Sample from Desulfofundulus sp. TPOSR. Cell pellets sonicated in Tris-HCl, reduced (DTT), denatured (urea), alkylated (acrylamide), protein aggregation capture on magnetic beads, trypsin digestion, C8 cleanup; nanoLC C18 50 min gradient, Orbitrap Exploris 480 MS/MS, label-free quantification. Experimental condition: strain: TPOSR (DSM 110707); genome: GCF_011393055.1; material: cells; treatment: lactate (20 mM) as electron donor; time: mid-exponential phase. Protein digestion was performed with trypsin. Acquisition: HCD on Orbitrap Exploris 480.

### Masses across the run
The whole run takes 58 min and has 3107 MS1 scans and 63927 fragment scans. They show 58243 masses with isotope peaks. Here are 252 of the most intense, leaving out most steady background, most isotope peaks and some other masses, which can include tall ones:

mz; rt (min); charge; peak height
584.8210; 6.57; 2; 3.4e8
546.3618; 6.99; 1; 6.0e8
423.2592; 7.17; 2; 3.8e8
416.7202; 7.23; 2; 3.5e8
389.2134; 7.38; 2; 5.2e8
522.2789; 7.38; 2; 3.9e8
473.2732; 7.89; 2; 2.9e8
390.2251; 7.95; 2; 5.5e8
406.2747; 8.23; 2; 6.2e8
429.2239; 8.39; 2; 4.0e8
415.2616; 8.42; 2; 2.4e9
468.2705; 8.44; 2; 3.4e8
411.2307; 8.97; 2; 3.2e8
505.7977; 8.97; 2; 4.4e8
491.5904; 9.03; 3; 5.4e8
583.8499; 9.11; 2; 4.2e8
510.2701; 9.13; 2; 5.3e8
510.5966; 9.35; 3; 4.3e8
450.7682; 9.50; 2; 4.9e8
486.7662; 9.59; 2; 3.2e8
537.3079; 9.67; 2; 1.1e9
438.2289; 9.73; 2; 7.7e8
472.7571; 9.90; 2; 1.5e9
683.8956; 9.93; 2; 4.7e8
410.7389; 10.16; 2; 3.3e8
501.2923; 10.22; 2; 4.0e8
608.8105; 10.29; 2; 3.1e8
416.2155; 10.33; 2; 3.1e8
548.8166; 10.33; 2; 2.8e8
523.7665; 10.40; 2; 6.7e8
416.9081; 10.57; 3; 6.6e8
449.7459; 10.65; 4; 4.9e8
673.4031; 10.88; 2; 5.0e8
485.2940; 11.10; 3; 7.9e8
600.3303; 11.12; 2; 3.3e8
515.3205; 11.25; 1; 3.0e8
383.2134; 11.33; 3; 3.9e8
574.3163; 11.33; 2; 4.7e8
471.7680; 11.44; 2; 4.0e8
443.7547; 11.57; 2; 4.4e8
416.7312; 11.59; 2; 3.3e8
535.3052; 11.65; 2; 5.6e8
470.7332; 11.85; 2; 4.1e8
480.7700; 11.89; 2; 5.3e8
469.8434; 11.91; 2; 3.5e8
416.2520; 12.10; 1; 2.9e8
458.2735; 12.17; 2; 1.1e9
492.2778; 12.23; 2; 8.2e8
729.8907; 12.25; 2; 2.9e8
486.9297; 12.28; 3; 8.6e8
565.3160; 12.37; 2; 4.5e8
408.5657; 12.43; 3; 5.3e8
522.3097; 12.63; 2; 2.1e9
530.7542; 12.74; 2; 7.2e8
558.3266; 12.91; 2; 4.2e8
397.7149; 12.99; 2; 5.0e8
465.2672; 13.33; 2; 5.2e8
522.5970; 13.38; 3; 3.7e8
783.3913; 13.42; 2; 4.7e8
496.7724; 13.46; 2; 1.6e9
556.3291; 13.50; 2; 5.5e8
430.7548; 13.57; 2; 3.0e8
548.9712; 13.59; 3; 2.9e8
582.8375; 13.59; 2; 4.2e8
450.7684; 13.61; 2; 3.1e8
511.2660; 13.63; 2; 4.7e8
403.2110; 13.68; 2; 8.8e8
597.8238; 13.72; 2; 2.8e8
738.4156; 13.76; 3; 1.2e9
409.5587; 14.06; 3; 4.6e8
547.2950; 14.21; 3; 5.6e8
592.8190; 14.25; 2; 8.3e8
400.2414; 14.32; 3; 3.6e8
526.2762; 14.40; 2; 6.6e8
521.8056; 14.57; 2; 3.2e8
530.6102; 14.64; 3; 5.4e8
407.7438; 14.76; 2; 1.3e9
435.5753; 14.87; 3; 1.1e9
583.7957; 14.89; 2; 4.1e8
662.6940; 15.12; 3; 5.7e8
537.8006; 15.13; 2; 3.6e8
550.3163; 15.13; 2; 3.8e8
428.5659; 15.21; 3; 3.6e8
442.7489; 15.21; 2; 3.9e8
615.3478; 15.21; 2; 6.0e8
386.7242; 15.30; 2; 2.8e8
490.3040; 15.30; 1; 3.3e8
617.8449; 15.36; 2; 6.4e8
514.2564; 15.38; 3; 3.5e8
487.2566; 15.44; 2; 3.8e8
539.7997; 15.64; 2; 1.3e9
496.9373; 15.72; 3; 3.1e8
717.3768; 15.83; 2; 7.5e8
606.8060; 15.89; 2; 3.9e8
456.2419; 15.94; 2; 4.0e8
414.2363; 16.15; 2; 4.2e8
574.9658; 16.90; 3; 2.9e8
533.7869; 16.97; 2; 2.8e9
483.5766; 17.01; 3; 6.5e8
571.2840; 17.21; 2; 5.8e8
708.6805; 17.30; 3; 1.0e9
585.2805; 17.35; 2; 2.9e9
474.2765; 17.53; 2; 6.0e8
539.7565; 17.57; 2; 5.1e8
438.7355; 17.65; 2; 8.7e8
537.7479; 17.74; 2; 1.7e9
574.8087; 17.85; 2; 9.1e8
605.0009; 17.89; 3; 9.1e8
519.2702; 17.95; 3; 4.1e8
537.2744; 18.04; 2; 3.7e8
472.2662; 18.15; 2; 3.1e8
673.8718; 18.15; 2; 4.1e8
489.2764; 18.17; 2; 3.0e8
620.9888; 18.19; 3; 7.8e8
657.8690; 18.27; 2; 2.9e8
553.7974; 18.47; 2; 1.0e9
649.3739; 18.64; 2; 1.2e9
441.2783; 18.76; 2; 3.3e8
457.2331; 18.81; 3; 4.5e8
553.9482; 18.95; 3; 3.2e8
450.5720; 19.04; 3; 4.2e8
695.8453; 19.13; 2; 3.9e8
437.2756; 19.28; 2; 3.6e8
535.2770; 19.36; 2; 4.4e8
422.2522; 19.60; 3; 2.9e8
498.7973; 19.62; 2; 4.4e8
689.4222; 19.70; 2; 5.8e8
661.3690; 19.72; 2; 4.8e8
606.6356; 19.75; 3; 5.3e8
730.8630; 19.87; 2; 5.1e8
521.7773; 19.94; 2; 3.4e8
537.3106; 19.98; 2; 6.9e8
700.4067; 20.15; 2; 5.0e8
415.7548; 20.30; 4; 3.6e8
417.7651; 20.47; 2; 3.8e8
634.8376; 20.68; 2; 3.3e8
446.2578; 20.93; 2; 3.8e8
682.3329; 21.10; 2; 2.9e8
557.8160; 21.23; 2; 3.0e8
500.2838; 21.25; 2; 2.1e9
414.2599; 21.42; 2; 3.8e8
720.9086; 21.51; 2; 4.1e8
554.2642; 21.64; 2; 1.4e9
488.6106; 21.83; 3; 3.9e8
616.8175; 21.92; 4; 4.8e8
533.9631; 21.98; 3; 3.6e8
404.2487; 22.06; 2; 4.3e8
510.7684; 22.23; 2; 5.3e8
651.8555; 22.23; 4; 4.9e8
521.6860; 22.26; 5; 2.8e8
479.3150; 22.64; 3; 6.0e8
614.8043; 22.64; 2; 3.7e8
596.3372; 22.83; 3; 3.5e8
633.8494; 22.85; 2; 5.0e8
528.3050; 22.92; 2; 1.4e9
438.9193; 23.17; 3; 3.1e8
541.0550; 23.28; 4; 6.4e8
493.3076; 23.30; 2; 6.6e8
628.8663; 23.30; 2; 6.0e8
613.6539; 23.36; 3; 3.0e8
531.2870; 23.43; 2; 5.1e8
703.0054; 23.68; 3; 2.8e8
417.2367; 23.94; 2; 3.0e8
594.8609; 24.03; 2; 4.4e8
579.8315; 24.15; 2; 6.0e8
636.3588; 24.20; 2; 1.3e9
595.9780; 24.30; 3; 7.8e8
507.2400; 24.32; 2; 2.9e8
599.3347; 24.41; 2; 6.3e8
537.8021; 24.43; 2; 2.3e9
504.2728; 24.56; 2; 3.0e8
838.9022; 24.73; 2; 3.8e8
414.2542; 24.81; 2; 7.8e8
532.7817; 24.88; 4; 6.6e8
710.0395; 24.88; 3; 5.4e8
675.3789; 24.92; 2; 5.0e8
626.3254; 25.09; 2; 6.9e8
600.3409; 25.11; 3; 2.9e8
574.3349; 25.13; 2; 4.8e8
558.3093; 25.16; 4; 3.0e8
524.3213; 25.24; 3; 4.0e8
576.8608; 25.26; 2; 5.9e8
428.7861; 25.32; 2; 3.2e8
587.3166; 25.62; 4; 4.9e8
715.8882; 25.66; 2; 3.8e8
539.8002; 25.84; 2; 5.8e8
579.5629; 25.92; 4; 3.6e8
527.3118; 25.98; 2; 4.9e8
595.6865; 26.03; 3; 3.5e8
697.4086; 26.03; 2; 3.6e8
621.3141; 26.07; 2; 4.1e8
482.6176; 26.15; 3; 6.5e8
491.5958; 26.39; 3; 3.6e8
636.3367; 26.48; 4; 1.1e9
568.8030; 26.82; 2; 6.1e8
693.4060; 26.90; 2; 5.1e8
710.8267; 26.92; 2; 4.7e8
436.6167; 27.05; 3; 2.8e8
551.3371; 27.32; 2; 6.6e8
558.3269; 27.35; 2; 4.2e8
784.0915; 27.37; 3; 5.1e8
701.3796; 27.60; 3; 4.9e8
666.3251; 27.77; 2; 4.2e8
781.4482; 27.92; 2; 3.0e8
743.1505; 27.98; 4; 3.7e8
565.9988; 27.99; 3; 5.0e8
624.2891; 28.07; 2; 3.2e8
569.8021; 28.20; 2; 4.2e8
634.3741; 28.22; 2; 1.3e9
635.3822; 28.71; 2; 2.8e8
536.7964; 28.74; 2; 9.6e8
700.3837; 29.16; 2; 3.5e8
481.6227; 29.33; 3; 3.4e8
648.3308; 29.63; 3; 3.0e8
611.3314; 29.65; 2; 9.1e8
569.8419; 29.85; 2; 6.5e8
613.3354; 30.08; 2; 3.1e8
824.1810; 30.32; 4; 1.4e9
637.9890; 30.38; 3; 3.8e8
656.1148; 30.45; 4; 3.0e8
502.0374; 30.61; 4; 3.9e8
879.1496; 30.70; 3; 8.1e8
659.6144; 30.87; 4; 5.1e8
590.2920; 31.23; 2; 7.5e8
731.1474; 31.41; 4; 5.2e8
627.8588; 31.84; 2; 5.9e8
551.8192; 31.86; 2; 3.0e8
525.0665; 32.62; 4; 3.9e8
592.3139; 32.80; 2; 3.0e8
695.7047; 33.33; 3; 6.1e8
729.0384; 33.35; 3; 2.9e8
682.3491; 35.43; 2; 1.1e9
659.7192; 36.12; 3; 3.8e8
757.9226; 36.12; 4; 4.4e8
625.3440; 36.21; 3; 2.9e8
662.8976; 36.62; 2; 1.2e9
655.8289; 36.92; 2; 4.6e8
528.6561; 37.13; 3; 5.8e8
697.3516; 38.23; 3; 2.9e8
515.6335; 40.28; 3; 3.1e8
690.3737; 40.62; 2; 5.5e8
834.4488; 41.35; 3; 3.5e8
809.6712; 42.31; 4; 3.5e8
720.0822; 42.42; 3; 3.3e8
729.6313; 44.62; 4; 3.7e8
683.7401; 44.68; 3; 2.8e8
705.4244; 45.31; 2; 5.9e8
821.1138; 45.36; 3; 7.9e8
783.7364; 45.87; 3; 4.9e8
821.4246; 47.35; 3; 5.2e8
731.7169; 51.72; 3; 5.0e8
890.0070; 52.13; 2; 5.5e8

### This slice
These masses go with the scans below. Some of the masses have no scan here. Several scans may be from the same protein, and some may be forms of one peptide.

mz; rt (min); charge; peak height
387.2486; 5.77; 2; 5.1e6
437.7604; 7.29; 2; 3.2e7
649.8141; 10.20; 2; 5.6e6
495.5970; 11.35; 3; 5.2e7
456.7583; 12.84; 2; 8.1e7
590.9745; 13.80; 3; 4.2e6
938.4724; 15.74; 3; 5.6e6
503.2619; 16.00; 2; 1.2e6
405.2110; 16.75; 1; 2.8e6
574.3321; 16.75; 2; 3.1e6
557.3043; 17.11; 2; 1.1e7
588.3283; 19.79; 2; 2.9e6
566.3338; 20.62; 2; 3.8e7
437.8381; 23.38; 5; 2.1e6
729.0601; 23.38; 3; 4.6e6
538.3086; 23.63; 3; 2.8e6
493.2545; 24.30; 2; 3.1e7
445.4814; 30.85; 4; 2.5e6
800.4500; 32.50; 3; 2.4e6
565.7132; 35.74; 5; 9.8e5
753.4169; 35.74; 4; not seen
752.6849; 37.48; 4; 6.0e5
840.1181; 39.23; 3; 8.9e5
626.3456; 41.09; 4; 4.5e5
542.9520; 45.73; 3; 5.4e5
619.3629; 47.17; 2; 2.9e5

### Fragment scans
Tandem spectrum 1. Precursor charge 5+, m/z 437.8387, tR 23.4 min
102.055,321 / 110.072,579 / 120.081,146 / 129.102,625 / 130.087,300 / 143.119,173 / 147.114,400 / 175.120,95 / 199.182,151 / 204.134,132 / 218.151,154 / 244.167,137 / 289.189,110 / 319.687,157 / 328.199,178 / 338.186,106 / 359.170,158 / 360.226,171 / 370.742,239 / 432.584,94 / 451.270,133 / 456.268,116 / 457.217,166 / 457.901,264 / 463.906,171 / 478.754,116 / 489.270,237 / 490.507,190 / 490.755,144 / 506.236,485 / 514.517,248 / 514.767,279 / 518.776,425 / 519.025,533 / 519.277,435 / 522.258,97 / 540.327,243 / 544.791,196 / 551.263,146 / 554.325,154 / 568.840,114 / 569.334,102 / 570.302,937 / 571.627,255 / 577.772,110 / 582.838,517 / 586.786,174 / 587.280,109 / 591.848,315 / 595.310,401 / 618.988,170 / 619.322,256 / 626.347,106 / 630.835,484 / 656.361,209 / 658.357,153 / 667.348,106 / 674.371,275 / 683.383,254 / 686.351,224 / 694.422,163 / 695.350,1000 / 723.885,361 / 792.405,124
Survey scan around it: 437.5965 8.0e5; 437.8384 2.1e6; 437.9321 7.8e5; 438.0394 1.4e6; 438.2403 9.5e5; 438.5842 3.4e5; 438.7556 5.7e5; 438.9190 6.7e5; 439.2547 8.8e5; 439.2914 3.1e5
Likeliest peptide: ILRENGIEAYK[Acetyl]VMHEAAAK
Conf.: 0.95
Protein: Succinate--CoA ligase [ADP-forming] subunit beta (sucC, A0A1M6BK30, Desulfofundulus thermosubterraneus)
Marked peaks:
102.055  imm. E
110.072  imm. H
129.102  y1-H2O
130.087  y1-NH3
143.119  imm. K(ac)
147.114  y1
199.182  a2
218.151  y2
289.189  y3
360.226  y4
457.217  RENG internal
463.906  y12^3
489.270  y5
595.310  y10^2
630.835  y11^2
656.361  b11-H2O^2
683.383  b6
686.351  y12-H2O^2
695.350  y12^2

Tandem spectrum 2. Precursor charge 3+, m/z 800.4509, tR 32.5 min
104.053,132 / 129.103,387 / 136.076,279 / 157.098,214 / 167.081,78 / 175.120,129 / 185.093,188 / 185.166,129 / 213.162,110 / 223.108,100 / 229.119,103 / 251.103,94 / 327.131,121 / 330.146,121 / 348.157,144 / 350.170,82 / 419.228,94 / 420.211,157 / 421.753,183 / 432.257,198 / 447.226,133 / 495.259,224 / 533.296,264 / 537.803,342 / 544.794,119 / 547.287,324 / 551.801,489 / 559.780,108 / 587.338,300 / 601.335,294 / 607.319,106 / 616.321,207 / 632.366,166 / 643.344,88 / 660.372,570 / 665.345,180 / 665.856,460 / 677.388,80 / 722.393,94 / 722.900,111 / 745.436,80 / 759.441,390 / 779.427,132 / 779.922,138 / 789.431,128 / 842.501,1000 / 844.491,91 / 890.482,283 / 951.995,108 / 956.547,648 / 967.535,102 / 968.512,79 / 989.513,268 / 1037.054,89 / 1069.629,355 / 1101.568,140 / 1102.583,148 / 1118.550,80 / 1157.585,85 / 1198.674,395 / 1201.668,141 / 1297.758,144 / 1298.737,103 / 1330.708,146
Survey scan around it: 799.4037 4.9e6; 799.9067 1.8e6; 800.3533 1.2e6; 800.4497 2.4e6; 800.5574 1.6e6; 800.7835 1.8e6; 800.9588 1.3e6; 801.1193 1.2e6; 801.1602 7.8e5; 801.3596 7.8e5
Likeliest peptide: IFREKDAELVEINPLVLSGEK
Conf.: 0.99
Protein: Succinate--CoA ligase [ADP-forming] subunit beta (sucC, A0A1M6BK30, Desulfofundulus thermosubterraneus)
Marked peaks:
129.103  y1-H2O
185.166  LV-CO internal
213.162  LV internal
229.119  VE internal
420.211  y4
421.753  y8^2
495.259  b8^2
533.296  y5
551.801  b9^2
601.335  b10^2
632.366  y6
665.856  b11^2
722.393  b12^2
722.900  b12^2 iso1
779.427  b13^2
779.922  b13^2 iso1
789.431  b6
842.501  y8
956.547  y9
989.513  b8
1069.629  y10
1198.674  y11
1201.668  b10
1330.708  b11

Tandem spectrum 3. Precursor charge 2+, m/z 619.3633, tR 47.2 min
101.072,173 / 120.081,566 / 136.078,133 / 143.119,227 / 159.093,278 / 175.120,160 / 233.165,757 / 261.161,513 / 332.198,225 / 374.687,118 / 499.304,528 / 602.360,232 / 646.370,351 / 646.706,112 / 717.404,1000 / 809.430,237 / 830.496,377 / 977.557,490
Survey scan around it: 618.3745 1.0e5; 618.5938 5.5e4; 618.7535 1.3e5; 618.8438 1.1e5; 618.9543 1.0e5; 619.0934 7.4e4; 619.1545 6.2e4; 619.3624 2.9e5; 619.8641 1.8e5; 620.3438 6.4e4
Likeliest peptide: FLFLAFPGVAR
Conf.: 0.99
Protein: Tetraprenyl-beta-curcumene synthase (SAMN02745219_01637, A0A1M6G5P4, Desulfofundulus thermosubterraneus)
Marked peaks:
120.081  imm. F
175.120  y1
233.165  a2
261.161  b2
332.198  FLA internal
499.304  y5
646.370  y6
717.404  y7
830.496  y8
977.557  y9

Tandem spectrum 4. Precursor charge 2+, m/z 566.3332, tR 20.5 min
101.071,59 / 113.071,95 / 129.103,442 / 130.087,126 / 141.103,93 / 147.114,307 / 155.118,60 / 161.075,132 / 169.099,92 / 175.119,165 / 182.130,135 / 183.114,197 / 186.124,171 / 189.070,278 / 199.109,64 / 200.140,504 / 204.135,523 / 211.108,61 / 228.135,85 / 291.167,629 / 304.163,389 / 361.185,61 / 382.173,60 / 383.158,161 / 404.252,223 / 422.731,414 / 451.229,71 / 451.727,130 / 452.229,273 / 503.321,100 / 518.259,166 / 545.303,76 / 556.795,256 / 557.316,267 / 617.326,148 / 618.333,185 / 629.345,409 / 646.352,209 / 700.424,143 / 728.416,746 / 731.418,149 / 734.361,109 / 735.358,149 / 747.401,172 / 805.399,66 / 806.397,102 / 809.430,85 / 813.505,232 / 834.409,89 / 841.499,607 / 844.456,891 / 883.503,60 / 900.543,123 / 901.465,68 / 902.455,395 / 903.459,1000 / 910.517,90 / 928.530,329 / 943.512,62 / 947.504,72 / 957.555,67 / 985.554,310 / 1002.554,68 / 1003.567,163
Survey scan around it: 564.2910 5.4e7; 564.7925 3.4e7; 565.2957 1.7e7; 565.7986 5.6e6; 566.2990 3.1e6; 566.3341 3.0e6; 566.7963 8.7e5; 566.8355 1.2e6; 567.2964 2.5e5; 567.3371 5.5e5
Likeliest peptide: MRELVVLSGK
Conf.: 0.99
Protein: MinD superfamily P-loop ATPase, contains an inserted ferredoxin domain (SAMN02745219_02246, A0A1M6I8J5, Desulfofundulus thermosubterraneus)
Marked peaks:
129.103  y1-H2O
130.087  y1-NH3
147.114  y1
186.124  y2-H2O
204.135  y2
291.167  y3
404.252  y4
503.321  y5
629.345  b5
700.424  a6
728.416  b6
813.505  a7
841.499  b7
900.543  a8
910.517  b8-H2O
928.530  b8
957.555  a9
985.554  b9

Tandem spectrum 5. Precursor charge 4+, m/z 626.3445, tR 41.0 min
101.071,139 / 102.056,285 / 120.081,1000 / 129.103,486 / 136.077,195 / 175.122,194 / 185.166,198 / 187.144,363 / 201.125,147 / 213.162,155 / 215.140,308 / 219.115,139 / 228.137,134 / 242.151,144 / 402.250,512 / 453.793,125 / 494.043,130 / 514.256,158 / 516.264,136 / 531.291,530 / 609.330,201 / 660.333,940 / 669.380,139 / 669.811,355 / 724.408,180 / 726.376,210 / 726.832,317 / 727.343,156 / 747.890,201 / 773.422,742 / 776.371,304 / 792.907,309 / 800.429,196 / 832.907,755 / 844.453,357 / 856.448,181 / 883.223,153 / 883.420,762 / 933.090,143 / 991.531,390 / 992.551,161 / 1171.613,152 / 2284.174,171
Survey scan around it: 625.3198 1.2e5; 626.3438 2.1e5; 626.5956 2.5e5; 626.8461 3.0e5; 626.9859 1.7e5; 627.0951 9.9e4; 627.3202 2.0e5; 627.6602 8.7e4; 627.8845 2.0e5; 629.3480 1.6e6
Likeliest peptide: LKNMVTTPGGTAIAGVFALEEGGLR
Conf.: 0.90
Protein: Pyrroline-5-carboxylate reductase (proC, A0A1M6CFV4, Desulfofundulus thermosubterraneus)
Marked peaks:
102.056  imm. E
120.081  imm. F
175.122  y1
201.125  VT internal
219.115  FA internal
228.137  AGV internal
242.151  IAG internal
402.250  y4
514.256  y5-NH3
531.291  y5
660.333  y6
669.380  b6-H2O
773.422  y7
800.429  y17-H2O^2
844.453  y8
991.531  y9
1171.613  b12

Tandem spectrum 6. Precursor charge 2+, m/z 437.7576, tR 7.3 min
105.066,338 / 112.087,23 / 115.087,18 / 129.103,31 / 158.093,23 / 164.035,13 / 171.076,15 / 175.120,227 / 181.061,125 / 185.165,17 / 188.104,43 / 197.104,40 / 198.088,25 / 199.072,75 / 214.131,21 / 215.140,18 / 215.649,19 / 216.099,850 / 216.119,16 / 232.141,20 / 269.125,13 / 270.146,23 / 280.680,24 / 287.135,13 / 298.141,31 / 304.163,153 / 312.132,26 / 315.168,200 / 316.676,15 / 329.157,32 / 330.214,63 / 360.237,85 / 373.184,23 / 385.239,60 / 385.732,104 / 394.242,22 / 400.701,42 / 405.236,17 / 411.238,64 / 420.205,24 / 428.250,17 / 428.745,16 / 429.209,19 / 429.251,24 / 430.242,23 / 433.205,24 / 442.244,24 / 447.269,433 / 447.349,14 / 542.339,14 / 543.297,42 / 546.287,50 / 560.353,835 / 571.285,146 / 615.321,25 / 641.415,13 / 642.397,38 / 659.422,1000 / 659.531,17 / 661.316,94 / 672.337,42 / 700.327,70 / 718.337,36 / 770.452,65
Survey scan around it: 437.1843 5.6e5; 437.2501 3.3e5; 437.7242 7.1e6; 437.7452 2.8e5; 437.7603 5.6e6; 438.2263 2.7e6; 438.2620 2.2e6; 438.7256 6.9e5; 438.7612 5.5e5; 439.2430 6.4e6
Likeliest peptide: SQVLSGKR
Conf.: 0.90
Protein: Succinate--CoA ligase [ADP-forming] subunit beta (sucC, A0A1M6BK30, Desulfofundulus thermosubterraneus)
Marked peaks:
112.087  imm. R-NH3
158.093  y1-NH3
175.120  y1
188.104  a2
198.088  b2-H2O
199.072  b2-NH3
216.099  b2
280.680  y5^2
298.141  b3-NH3
315.168  b3
330.214  y6^2
360.237  y3
385.239  y7-H2O^2
385.732  y7-NH3^2
394.242  y7^2
428.250  b4
429.251  precursor-NH3^2
430.242  y4-NH3
447.269  y4
542.339  y5-H2O
560.353  y5
641.415  y6-H2O
642.397  y6-NH3
659.422  y6
770.452  y7-NH3
Likely also present: GRDLEER/2 at m/z 437.72, with b2 214.131, y2 304.163, b3 329.157, y3 433.205, b4 442.244, y4 546.287, b5 571.285, y5 661.316, b6 700.327

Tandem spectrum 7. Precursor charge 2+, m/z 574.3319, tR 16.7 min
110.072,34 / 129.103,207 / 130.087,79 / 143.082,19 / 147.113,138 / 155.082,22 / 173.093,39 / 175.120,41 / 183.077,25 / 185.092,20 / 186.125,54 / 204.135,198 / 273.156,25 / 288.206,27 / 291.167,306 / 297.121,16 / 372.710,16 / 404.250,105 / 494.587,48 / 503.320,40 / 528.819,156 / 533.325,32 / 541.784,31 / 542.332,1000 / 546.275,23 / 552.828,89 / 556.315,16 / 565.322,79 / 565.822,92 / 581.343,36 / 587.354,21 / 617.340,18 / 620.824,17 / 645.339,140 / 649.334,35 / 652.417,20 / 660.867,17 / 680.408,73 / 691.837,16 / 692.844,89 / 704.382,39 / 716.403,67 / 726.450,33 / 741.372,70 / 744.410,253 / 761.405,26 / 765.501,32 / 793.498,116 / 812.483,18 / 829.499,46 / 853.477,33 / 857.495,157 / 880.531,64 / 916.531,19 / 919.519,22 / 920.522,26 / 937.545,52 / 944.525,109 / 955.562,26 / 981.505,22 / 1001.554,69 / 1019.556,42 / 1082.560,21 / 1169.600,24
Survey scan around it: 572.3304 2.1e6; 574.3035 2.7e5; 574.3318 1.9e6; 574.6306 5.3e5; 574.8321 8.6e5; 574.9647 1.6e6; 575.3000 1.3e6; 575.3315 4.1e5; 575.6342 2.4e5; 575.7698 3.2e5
Compared with scan 4, the neutral mass is about 16.00 Da heavier. The peaks in common include scan 4's y1, y2, y3, y4 and y5. Moved by the same mass: that scan's b5 to 645.339, b6 to 744.410, b7 to 857.495, b8 to 944.525, b9 to 1001.554.
Likeliest peptide: M[Oxidation]RELVVLSGK
Conf.: 0.99
Protein: MinD superfamily P-loop ATPase, contains an inserted ferredoxin domain (SAMN02745219_02246, A0A1M6I8J5, Desulfofundulus thermosubterraneus)
Marked peaks:
129.103  y1-H2O
130.087  y1-NH3
147.113  y1
186.125  y2-H2O
204.135  y2
273.156  y3-H2O
291.167  y3
372.710  b6^2
404.250  y4
503.320  y5
542.332  precursor-CH4SO^2
546.275  b4
565.322  precursor-H2O^2
565.822  precursor-NH3^2
581.343  b5-CH4SO
645.339  b5
680.408  b6-CH4SO
744.410  b6
793.498  b7-CH4SO
829.499  a7
857.495  b7
880.531  b8-CH4SO
916.531  a8
937.545  b9-CH4SO
944.525  b8
1001.554  b9

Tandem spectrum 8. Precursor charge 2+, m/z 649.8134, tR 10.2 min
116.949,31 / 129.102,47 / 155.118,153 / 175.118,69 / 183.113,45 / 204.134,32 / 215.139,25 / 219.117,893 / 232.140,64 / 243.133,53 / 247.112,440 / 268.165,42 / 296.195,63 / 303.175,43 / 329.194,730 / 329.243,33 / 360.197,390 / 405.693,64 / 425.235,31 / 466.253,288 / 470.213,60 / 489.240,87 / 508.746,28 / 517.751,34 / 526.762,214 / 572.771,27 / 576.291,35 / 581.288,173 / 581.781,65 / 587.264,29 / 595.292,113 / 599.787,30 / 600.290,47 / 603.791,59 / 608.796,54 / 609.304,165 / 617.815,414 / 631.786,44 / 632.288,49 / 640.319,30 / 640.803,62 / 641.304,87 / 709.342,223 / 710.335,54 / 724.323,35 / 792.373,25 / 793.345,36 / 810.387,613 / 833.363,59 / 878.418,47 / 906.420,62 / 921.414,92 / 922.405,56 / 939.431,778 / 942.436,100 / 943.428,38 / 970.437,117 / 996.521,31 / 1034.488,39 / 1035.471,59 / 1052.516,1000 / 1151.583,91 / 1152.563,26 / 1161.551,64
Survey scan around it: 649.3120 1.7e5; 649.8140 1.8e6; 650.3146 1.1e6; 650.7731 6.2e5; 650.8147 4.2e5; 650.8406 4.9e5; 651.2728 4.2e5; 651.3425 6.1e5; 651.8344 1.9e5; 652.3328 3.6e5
Likeliest peptide: M[Oxidation]VLETNEHPGR
Conf.: 0.99
Protein: Pyrroline-5-carboxylate reductase (proC, A0A1M6CFV4, Desulfofundulus thermosubterraneus)
Marked peaks:
175.118  y1
183.113  b2-CH4SO
215.139  LE-CO internal
219.117  a2
232.140  y2
243.133  LE internal
247.112  b2
296.195  b3-CH4SO
329.194  y3
360.197  b3
405.693  y7^2
466.253  y4
470.213  y8^2
489.240  b4
517.751  y9-H2O^2
526.762  y9^2
576.291  y10^2
595.292  y5
617.815  precursor-CH4SO^2
640.803  precursor-H2O^2
641.304  precursor-NH3^2
709.342  y6
792.373  y7-H2O
810.387  y7
833.363  b7
921.414  y8-H2O
922.405  y8-NH3
939.431  y8
942.436  a8
970.437  b8
1034.488  y9-H2O
1052.516  y9
1151.583  y10

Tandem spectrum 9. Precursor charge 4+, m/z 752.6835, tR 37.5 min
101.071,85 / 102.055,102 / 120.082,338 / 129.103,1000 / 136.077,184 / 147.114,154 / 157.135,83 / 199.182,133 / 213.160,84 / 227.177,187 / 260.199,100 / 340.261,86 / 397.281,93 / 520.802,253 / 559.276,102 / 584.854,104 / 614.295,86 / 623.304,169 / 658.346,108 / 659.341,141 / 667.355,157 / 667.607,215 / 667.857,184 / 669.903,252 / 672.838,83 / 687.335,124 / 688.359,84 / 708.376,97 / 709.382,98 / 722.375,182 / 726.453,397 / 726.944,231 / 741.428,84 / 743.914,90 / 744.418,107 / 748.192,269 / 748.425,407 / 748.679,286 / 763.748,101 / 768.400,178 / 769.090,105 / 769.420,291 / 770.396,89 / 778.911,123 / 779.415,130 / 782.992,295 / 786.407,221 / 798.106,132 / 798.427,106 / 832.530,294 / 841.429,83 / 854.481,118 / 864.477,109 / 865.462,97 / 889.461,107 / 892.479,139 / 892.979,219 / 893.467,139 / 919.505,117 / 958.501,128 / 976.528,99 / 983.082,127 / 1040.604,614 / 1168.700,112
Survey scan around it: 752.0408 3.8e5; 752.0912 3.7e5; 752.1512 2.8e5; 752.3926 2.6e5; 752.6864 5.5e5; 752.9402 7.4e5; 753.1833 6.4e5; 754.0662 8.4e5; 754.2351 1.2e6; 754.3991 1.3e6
Likeliest peptide: ESNKDLVKESDVVILAVKPQVVEEVLK
Conf.: 0.90
Protein: Pyrroline-5-carboxylate reductase (proC, A0A1M6CFV4, Desulfofundulus thermosubterraneus)
Marked peaks:
101.071  imm. Q
102.055  a1
129.103  y1-H2O
147.114  y1
199.182  IL-CO internal
213.160  LV internal
227.177  IL internal
260.199  y2
397.281  VILA internal
520.802  y9^2
584.854  y10^2
614.295  b11-H2O^2
623.304  b11^2
659.341  a6
669.903  y12^2
672.838  b12^2
687.335  b6
722.375  b13^2
726.453  y13^2
748.425  precursor-NH3^4
748.679  precursor-NH3^4 iso1
768.400  b7-H2O
770.396  b14-NH3^2
778.911  b14^2
779.415  b14^2 iso1
782.992  y14^2
786.407  b7
832.530  y15^2
983.082  y18^2
1040.604  y9
1168.700  y10

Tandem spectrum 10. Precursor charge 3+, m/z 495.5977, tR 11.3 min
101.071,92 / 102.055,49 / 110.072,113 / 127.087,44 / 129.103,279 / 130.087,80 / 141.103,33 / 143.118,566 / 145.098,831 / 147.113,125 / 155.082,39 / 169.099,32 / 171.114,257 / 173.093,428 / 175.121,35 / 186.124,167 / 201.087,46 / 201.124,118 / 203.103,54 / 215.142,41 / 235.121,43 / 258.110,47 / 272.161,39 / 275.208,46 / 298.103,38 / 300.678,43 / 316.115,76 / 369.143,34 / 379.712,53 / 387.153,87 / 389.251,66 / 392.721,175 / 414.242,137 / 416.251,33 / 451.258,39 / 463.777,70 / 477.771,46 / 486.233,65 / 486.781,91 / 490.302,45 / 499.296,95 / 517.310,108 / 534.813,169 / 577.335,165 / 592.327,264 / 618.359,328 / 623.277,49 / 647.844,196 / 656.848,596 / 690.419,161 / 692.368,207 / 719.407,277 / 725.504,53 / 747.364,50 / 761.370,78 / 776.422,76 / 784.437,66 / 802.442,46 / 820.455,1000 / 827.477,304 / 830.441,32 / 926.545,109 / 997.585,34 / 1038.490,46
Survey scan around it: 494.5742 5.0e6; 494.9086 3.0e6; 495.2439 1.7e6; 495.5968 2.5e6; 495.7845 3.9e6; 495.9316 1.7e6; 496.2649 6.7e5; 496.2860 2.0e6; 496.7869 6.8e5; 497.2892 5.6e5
Likeliest peptide: unidentified
Some peaks fit a peptide that may have been co-isolated: AVTTTQTLR/2 at m/z 495.78, with b2 171.114, y1 175.121, b3 272.161, y3 389.251, y4 517.310, y5 618.359, y6 719.407, y7 820.455

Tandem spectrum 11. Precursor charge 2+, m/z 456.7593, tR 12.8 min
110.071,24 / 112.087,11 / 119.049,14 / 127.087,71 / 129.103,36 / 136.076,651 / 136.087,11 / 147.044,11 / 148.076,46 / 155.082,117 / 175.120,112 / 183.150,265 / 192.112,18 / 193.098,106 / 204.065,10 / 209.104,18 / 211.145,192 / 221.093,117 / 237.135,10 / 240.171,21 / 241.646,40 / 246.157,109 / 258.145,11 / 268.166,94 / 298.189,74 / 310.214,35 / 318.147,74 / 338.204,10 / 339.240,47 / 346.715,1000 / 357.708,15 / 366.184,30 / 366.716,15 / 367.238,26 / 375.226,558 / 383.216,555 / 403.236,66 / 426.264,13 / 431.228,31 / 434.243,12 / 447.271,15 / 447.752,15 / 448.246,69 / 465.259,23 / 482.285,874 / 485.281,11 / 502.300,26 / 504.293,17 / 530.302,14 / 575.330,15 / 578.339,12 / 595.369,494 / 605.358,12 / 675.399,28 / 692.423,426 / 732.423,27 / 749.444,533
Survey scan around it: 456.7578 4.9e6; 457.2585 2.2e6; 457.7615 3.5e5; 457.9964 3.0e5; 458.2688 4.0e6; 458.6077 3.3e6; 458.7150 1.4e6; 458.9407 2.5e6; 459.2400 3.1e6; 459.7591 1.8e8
Likeliest peptide: YGPLVHAR
Conf.: 0.99
Protein: a variant or close relative of MinD superfamily P-loop ATPase, contains an inserted ferredoxin domain (SAMN02745219_02246, A0A1M6I8J5, Desulfofundulus thermosubterraneus)
Marked peaks:
110.071  imm. H
112.087  imm. R-NH3
127.087  GP-CO internal
136.076  imm. Y
155.082  GP internal
175.120  y1
183.150  PL-CO internal
193.098  a2
209.104  HA internal
211.145  PL internal
221.093  b2
237.135  VH internal
241.646  y4^2
246.157  y2
268.166  GPL internal
298.189  y5^2
310.214  PLV internal
318.147  b3
338.204  y6-NH3^2
346.715  y6^2
366.716  y7-NH3^2
367.238  GPLV internal
375.226  y7^2
383.216  y3
403.236  a4
431.228  b4
447.271  PLVH internal
447.752  precursor-H2O^2
448.246  precursor-NH3^2
465.259  y4-NH3
482.285  y4
530.302  b5
578.339  y5-NH3
595.369  y5
675.399  y6-NH3
692.423  y6
732.423  y7-NH3
749.444  y7

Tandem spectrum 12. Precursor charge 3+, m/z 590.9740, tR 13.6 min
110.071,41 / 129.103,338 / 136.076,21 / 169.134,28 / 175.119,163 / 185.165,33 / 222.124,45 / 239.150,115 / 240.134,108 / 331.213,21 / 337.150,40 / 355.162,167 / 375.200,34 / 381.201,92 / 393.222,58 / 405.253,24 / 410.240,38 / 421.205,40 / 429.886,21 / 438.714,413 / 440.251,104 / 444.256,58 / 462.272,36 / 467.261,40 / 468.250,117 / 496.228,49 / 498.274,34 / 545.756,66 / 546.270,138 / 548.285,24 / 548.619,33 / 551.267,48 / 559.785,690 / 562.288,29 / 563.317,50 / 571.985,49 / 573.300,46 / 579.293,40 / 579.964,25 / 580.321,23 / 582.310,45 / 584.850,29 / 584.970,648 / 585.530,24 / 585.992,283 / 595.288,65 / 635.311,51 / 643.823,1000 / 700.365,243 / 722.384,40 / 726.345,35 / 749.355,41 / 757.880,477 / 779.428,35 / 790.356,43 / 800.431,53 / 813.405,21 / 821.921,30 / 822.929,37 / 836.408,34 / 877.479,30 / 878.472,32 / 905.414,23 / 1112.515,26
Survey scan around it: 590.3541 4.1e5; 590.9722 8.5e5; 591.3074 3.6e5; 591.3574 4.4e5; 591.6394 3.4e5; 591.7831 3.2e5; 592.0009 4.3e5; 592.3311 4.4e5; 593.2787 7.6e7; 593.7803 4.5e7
Likeliest peptide: QKDLPVVDDRTEAER
Conf.: 0.99
Protein: Succinate--CoA ligase [ADP-forming] subunit beta (sucC, A0A1M6BK30, Desulfofundulus thermosubterraneus)
Marked peaks:
175.119  y1
239.150  b2-H2O
240.134  b2-NH3
355.162  b3-NH3
375.200  y3
381.201  y6^2
438.714  y7^2
467.261  b4-H2O
468.250  b4-NH3
496.228  y8^2
545.756  y9^2
548.285  y14^3
548.619  y14^3 iso1
584.970  precursor-H2O^3
635.311  y11-NH3^2
643.823  y11^2
700.365  y12^2
757.880  y13^2
813.405  y14-NH3^2
821.921  y14^2
877.479  b8-H2O
878.472  b8-NH3

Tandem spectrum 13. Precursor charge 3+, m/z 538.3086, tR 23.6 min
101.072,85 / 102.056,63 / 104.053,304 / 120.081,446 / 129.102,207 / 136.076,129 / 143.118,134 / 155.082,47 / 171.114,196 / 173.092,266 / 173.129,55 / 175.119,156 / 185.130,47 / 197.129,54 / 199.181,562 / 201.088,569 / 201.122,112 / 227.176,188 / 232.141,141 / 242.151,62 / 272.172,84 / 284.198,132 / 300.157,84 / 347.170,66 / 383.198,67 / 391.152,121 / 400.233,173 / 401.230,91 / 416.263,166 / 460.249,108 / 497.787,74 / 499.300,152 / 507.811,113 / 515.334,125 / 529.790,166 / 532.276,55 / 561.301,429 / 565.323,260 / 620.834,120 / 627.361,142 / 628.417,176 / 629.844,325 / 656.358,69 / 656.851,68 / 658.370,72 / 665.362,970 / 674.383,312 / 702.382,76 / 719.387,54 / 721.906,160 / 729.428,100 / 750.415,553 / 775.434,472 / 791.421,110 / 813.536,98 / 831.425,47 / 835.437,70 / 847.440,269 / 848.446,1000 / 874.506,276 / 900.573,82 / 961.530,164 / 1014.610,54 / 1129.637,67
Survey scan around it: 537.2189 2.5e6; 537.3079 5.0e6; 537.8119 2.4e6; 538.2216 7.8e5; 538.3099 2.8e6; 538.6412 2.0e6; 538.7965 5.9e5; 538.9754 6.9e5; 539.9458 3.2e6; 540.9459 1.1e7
Likeliest peptide: LGIAEDNSGKLVAAVR
Conf.: 0.99
Protein: MinD superfamily P-loop ATPase, contains an inserted ferredoxin domain (SAMN02745219_02246, A0A1M6I8J5, Desulfofundulus thermosubterraneus)
Marked peaks:
102.056  imm. E
143.118  a2
171.114  b2
175.119  y1
242.151  GIA internal
284.198  b3
416.263  y4
499.300  y10-NH3^2
507.811  y10^2
515.334  y5
565.323  y11^2
620.834  y12-H2O^2
628.417  y6
629.844  y12^2
656.358  y13-H2O^2
656.851  y13-NH3^2
665.362  y13^2
721.906  y14^2
750.415  y15^2
813.536  y8
900.573  y9
1014.610  y10
1129.637  y11
Likely also present: AEVTLTIDGR/2 at m/z 537.80, with b2 201.088, y2 232.141, b3 300.157, y3 347.170, y5 561.301, y6 674.383, y7 775.434, y8 874.506

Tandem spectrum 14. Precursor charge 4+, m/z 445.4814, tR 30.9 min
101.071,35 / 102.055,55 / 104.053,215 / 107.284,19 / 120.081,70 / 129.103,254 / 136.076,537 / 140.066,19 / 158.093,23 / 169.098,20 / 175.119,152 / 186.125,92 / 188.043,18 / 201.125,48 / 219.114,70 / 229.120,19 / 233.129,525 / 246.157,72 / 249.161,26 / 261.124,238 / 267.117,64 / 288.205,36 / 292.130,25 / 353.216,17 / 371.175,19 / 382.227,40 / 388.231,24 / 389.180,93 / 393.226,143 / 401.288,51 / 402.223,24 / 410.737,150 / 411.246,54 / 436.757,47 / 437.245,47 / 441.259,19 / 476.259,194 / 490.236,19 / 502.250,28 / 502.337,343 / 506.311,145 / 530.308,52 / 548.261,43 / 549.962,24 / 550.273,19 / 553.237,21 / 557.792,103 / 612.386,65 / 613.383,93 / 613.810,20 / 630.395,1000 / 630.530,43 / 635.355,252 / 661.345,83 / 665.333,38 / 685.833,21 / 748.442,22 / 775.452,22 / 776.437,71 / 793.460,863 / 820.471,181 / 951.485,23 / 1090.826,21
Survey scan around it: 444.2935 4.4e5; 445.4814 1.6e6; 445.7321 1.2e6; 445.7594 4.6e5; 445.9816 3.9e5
Likeliest peptide: MKLYEYMGKELFAR
Conf.: 0.99
Protein: Succinate--CoA ligase [ADP-forming] subunit beta (sucC, A0A1M6BK30, Desulfofundulus thermosubterraneus)
Marked peaks:
102.055  imm. E
104.053  imm. M
120.081  imm. F
136.076  imm. Y
158.093  y1-NH3
175.119  y1
246.157  y2
382.227  y6^2
393.226  y3
402.223  y7-NH3^2
410.737  y7^2
476.259  y8^2
506.311  y4
549.962  y13^3
557.792  y9^2
635.355  y5
665.333  b5
820.471  y7

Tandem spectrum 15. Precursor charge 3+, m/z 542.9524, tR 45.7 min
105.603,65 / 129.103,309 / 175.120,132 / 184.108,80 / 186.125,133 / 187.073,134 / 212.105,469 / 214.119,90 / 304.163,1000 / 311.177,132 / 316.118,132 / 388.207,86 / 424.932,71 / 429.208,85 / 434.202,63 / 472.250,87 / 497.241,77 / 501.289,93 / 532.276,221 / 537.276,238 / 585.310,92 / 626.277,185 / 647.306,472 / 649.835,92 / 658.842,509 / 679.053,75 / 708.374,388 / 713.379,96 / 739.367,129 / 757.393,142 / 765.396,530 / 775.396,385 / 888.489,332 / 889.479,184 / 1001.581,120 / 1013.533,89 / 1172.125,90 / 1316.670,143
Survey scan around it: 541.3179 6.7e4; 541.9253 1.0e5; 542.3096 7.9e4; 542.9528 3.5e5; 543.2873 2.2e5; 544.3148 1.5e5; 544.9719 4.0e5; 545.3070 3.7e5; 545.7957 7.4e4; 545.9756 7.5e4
Likeliest peptide: no reliable match

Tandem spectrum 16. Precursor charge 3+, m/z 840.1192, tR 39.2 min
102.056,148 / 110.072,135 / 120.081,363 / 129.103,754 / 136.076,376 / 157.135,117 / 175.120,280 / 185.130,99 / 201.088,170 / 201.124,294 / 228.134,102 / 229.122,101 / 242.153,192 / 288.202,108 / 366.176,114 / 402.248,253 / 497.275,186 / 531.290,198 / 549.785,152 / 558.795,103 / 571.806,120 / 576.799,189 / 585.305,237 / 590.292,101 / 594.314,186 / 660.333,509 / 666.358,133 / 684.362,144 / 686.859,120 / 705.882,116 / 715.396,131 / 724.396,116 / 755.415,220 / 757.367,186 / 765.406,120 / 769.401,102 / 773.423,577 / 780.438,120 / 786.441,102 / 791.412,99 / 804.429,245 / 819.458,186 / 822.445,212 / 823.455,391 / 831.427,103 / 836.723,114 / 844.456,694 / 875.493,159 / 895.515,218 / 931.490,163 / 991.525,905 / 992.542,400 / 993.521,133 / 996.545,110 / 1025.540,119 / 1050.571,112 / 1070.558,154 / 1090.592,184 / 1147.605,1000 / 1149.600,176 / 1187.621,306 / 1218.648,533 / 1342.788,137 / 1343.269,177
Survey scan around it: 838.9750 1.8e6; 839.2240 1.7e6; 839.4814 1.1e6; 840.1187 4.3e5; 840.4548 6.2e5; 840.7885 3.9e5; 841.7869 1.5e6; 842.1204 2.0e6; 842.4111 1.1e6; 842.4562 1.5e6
Relative to scan 5, the neutral mass is about 15.99 Da heavier. Shared peaks include that scan's y1, y4, y5, y6, y7, y8 and y9. Moved by the same mass: that scan's b12 to 1187.621.
Likeliest peptide: LKNM[Oxidation]VTTPGGTAIAGVFALEEGGLR
Conf.: 0.98
Protein: Pyrroline-5-carboxylate reductase (proC, A0A1M6CFV4, Desulfofundulus thermosubterraneus)
Marked peaks:
102.056  imm. E
120.081  imm. F
157.135  AI-CO internal
175.120  y1
185.130  AI internal
201.124  VT internal
228.134  AGV internal
242.153  IAG internal
288.202  y2
402.248  y4
497.275  PGGTAI internal
531.290  y5
549.785  b11-H2O^2
558.795  b11^2
585.305  b5-NH3
594.314  b12^2
660.333  y6
666.358  y13^2
705.882  b15-H2O^2
755.415  y7-H2O
773.423  y7
804.429  b7
844.456  y8
991.525  y9
1090.592  y10
1147.605  y11
1187.621  b12
1218.648  y12

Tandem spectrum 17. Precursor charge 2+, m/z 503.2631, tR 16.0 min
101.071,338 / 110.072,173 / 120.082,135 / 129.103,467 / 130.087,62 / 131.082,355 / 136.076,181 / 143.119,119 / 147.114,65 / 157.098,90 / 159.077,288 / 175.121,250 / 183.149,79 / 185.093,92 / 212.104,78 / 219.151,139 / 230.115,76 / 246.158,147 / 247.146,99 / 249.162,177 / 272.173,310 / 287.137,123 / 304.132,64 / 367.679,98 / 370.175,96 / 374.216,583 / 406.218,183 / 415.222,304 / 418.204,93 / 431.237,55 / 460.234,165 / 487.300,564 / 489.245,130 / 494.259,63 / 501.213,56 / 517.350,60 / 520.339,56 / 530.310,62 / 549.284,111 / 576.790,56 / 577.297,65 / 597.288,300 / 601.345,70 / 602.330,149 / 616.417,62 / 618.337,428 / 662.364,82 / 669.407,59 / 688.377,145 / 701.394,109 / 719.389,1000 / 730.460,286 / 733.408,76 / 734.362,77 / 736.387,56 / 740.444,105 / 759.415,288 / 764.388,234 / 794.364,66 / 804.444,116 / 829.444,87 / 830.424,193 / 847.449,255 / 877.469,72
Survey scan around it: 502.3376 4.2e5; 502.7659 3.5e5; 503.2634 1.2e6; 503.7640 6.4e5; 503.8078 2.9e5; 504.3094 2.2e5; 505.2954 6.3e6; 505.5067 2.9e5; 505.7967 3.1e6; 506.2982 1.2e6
Likeliest peptide: SAQTMLGAAR
Conf.: 0.99
Protein: Pyrroline-5-carboxylate reductase (proC, A0A1M6CFV4, Desulfofundulus thermosubterraneus)
Marked peaks:
101.071  imm. Q
131.082  a2
159.077  b2
175.121  y1
212.104  QT-H2O internal
230.115  QT internal
246.158  y2
287.137  b3
370.175  b4-H2O
374.216  y4
415.222  y8-H2O^2
487.300  y5
494.259  precursor-H2O^2
501.213  b5-H2O
618.337  y6
719.389  y7
829.444  y8-H2O
830.424  y8-NH3
847.449  y8

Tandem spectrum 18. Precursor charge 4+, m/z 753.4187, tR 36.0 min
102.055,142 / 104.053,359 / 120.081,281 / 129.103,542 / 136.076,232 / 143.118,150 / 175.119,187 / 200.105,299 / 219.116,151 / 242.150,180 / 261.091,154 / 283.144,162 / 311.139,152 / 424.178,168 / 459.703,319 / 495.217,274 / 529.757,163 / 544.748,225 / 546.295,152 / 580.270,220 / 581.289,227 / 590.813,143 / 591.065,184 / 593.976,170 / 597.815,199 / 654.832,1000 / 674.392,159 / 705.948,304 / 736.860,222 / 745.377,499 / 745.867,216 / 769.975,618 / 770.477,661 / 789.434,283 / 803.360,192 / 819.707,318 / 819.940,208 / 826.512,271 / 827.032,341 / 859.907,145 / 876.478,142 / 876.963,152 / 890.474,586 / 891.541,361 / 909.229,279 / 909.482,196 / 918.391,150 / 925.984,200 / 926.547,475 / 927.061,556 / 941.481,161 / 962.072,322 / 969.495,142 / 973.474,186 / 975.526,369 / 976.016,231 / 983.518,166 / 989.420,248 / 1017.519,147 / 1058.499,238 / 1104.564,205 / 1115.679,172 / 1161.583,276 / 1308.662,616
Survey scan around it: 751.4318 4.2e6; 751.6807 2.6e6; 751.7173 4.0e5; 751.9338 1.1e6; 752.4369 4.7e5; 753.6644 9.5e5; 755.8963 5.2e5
Likeliest peptide: M[Oxidation]VTSPDEAAAVAAEIGAPVVIKSQVLSGKR
Conf.: 0.90
Protein: Succinate--CoA ligase [ADP-forming] subunit beta (sucC, A0A1M6BK30, Desulfofundulus thermosubterraneus)
Marked peaks:
102.055  imm. E
104.053  imm. M
175.119  y1
219.116  a2
705.948  y13^2
769.975  y15^2
770.477  y15^2 iso1
826.512  y16^2
918.391  b9
926.547  y18^2
962.072  y19^2
989.420  b10
1115.679  y10

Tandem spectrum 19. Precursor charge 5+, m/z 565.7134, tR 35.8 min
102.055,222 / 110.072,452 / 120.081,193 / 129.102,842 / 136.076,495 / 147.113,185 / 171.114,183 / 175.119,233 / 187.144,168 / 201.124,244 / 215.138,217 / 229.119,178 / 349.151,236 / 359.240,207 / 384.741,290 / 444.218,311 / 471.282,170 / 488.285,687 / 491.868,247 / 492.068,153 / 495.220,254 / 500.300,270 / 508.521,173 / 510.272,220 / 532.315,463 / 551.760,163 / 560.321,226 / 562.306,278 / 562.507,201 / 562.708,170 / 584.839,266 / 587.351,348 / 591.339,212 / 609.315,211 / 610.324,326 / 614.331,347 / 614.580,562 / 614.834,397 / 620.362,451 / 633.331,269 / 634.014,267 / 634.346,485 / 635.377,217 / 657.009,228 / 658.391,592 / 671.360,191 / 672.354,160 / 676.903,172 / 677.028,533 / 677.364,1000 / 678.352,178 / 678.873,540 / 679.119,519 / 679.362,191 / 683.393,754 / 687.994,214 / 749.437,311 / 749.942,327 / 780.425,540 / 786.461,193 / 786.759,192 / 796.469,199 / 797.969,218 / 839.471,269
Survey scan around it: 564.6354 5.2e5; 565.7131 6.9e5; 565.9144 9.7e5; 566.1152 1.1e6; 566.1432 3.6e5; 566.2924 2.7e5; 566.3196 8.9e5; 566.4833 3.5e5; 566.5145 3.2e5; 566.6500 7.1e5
Likeliest peptide: ILRENGIEAYK[Acetyl]VMHEAAAKAVELAR
Conf.: 0.75
Not ruled out: ILRENGIEAYKVMHEAAAK[Acetyl]AVELAR (0.10)
Protein: Succinate--CoA ligase [ADP-forming] subunit beta (sucC, A0A1M6BK30, Desulfofundulus thermosubterraneus)
Marked peaks, assuming the first:
102.055  imm. E
110.072  imm. H
136.076  imm. Y
175.119  y1
359.240  y3
384.741  y7-H2O^2
488.285  y4
500.300  y10^2
562.306  precursor-NH3^5
562.507  precursor-NH3^5 iso1
562.708  precursor-NH3^5 iso2
587.351  y5
609.315  b15^3
610.324  y16^3
634.014  y17^3
634.346  y17^3 iso1
658.391  y6
677.028  y18^3
677.364  y18^3 iso1
683.393  b6
780.425  b13^2
796.469  b7

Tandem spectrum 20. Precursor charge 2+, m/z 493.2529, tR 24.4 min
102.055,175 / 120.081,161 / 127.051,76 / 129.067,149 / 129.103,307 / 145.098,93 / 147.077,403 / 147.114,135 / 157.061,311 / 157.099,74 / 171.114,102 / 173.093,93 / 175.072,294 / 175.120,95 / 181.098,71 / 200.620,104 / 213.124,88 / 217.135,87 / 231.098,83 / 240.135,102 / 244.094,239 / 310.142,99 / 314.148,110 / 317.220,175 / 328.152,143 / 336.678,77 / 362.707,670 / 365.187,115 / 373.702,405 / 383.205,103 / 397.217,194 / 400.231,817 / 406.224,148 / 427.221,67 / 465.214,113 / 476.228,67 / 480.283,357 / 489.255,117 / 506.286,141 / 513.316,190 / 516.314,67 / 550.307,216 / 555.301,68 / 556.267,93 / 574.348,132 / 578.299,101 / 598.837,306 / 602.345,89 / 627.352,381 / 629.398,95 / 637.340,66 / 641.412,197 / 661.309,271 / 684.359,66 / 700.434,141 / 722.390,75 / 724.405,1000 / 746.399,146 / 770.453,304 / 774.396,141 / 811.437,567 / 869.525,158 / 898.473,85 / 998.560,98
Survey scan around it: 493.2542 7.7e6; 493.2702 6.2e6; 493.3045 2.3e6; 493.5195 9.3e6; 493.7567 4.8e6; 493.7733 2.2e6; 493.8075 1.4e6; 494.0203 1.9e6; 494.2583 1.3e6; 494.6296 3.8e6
Likeliest peptide: SSSPFYGLK
Conf.: 0.90
Protein: MinD superfamily P-loop ATPase, contains an inserted ferredoxin domain (SAMN02745219_02246, A0A1M6I8J5, Desulfofundulus thermosubterraneus)
Marked peaks:
120.081  imm. F
129.103  y1-H2O
147.077  a2
147.114  y1
157.061  b2-H2O
171.114  GL internal
175.072  b2
244.094  b3-H2O
317.220  y3
362.707  y6^2
397.217  y7-H2O^2
406.224  y7^2
465.214  PFYG internal
480.283  y4
578.299  PFYGL internal
627.352  y5
724.405  y6
811.437  y7
898.473  y8

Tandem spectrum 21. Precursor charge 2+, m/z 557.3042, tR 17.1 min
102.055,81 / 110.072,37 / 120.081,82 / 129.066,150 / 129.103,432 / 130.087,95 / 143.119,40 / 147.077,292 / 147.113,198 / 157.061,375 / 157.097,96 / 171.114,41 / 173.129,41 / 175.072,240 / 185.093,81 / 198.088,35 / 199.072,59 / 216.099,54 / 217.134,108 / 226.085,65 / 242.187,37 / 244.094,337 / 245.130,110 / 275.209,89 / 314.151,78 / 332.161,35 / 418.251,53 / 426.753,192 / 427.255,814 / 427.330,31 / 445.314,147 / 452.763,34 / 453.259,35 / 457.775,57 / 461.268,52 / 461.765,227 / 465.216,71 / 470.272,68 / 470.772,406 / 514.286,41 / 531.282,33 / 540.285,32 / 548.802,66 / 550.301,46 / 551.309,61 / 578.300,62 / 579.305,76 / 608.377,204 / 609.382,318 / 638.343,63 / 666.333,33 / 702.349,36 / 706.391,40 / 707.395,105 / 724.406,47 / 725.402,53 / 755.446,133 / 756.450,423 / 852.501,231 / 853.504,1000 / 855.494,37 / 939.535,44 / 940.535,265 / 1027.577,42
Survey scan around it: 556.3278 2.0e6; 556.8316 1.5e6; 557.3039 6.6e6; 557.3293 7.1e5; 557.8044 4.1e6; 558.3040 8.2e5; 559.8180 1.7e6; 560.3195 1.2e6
Against scan 20, this peptide measures about 128.10 Da heavier. The peaks in common include that scan's b2 and y1. Shifted by that mass, divided by the ion's charge: that scan's y3 to 445.314 (y4 here), y4 to 608.377 (y5 here), y5 to 755.446 (y6 here), y6 to 852.501 (y7 here), y6^2 to 426.753 (y7^2 here).
Likeliest peptide: SSSPFYGLKK
Conf.: 0.99
Protein: MinD superfamily P-loop ATPase, contains an inserted ferredoxin domain (SAMN02745219_02246, A0A1M6I8J5, Desulfofundulus thermosubterraneus)
Marked peaks:
120.081  imm. F
129.103  y1-H2O
130.087  y1-NH3
147.077  a2
147.113  y1
157.061  b2-H2O
175.072  b2
244.094  b3-H2O
275.209  y2
314.151  SPF-H2O internal
332.161  SPF internal
426.753  y7^2
445.314  y4
461.268  y8-H2O^2
465.216  PFYG internal
470.272  y8^2
578.300  PFYGL internal
608.377  y5
706.391  PFYGLK internal
755.446  y6
852.501  y7
939.535  y8

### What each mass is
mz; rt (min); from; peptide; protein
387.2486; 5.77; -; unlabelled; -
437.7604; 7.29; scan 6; SQVLSGKR; sucC
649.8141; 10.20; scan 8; M[Oxidation]VLETNEHPGR; proC
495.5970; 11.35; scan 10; unlabelled; -
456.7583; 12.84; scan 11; YGPLVHAR; a variant or close relative of MinD superfamily P-loop ATPase, contains an inserted ferredoxin domain (A0A1M6I8J5)
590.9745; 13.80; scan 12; QKDLPVVDDRTEAER; sucC
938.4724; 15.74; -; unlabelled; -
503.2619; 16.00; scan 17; SAQTMLGAAR; proC
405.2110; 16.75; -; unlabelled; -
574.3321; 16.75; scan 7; M[Oxidation]RELVVLSGK; MinD superfamily P-loop ATPase, contains an inserted ferredoxin domain (A0A1M6I8J5)
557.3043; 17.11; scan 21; SSSPFYGLKK; MinD superfamily P-loop ATPase, contains an inserted ferredoxin domain (A0A1M6I8J5)
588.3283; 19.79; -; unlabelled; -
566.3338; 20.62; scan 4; MRELVVLSGK; MinD superfamily P-loop ATPase, contains an inserted ferredoxin domain (A0A1M6I8J5)
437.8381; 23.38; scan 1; ILRENGIEAYK[Acetyl]VMHEAAAK; sucC
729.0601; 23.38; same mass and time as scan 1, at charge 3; ILRENGIEAYK[Acetyl]VMHEAAAK; sucC
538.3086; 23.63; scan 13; LGIAEDNSGKLVAAVR; MinD superfamily P-loop ATPase, contains an inserted ferredoxin domain (A0A1M6I8J5)
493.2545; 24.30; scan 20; SSSPFYGLK; MinD superfamily P-loop ATPase, contains an inserted ferredoxin domain (A0A1M6I8J5)
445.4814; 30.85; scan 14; MKLYEYMGKELFAR; sucC
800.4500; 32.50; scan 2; IFREKDAELVEINPLVLSGEK; sucC
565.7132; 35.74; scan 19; ILRENGIEAYK[Acetyl]VMHEAAAKAVELAR (site uncertain); sucC
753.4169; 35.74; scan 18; M[Oxidation]VTSPDEAAAVAAEIGAPVVIKSQVLSGKR; sucC
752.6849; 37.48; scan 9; ESNKDLVKESDVVILAVKPQVVEEVLK; proC
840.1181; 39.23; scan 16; LKNM[Oxidation]VTTPGGTAIAGVFALEEGGLR; proC
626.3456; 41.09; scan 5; LKNMVTTPGGTAIAGVFALEEGGLR; proC
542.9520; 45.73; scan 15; unlabelled; -
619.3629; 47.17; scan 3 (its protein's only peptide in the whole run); FLFLAFPGVAR; Tetraprenyl-beta-curcumene synthase (A0A1M6G5P4) (rests on one peptide)

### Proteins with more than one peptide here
- Scans 1, 2, 6, 12, 14, 18 and 19: 7 peptides of Succinate--CoA ligase [ADP-forming] subunit beta (sucC, A0A1M6BK30, Desulfofundulus thermosubterraneus). These scans cover residues 1-14, 24-53, 176-196, 214-228 and 344-368 of its 371 residues.
- Scans 4, 7, 11, 13, 20 and 21: 5 peptides of MinD superfamily P-loop ATPase, contains an inserted ferredoxin domain (SAMN02745219_02246, A0A1M6I8J5, Desulfofundulus thermosubterraneus) or of its close relatives.
- Scans 5, 8, 9, 16 and 17: 4 peptides of Pyrroline-5-carboxylate reductase (proC, A0A1M6CFV4, Desulfofundulus thermosubterraneus). These scans cover residues 57-83 and 206-251 of its 273 residues.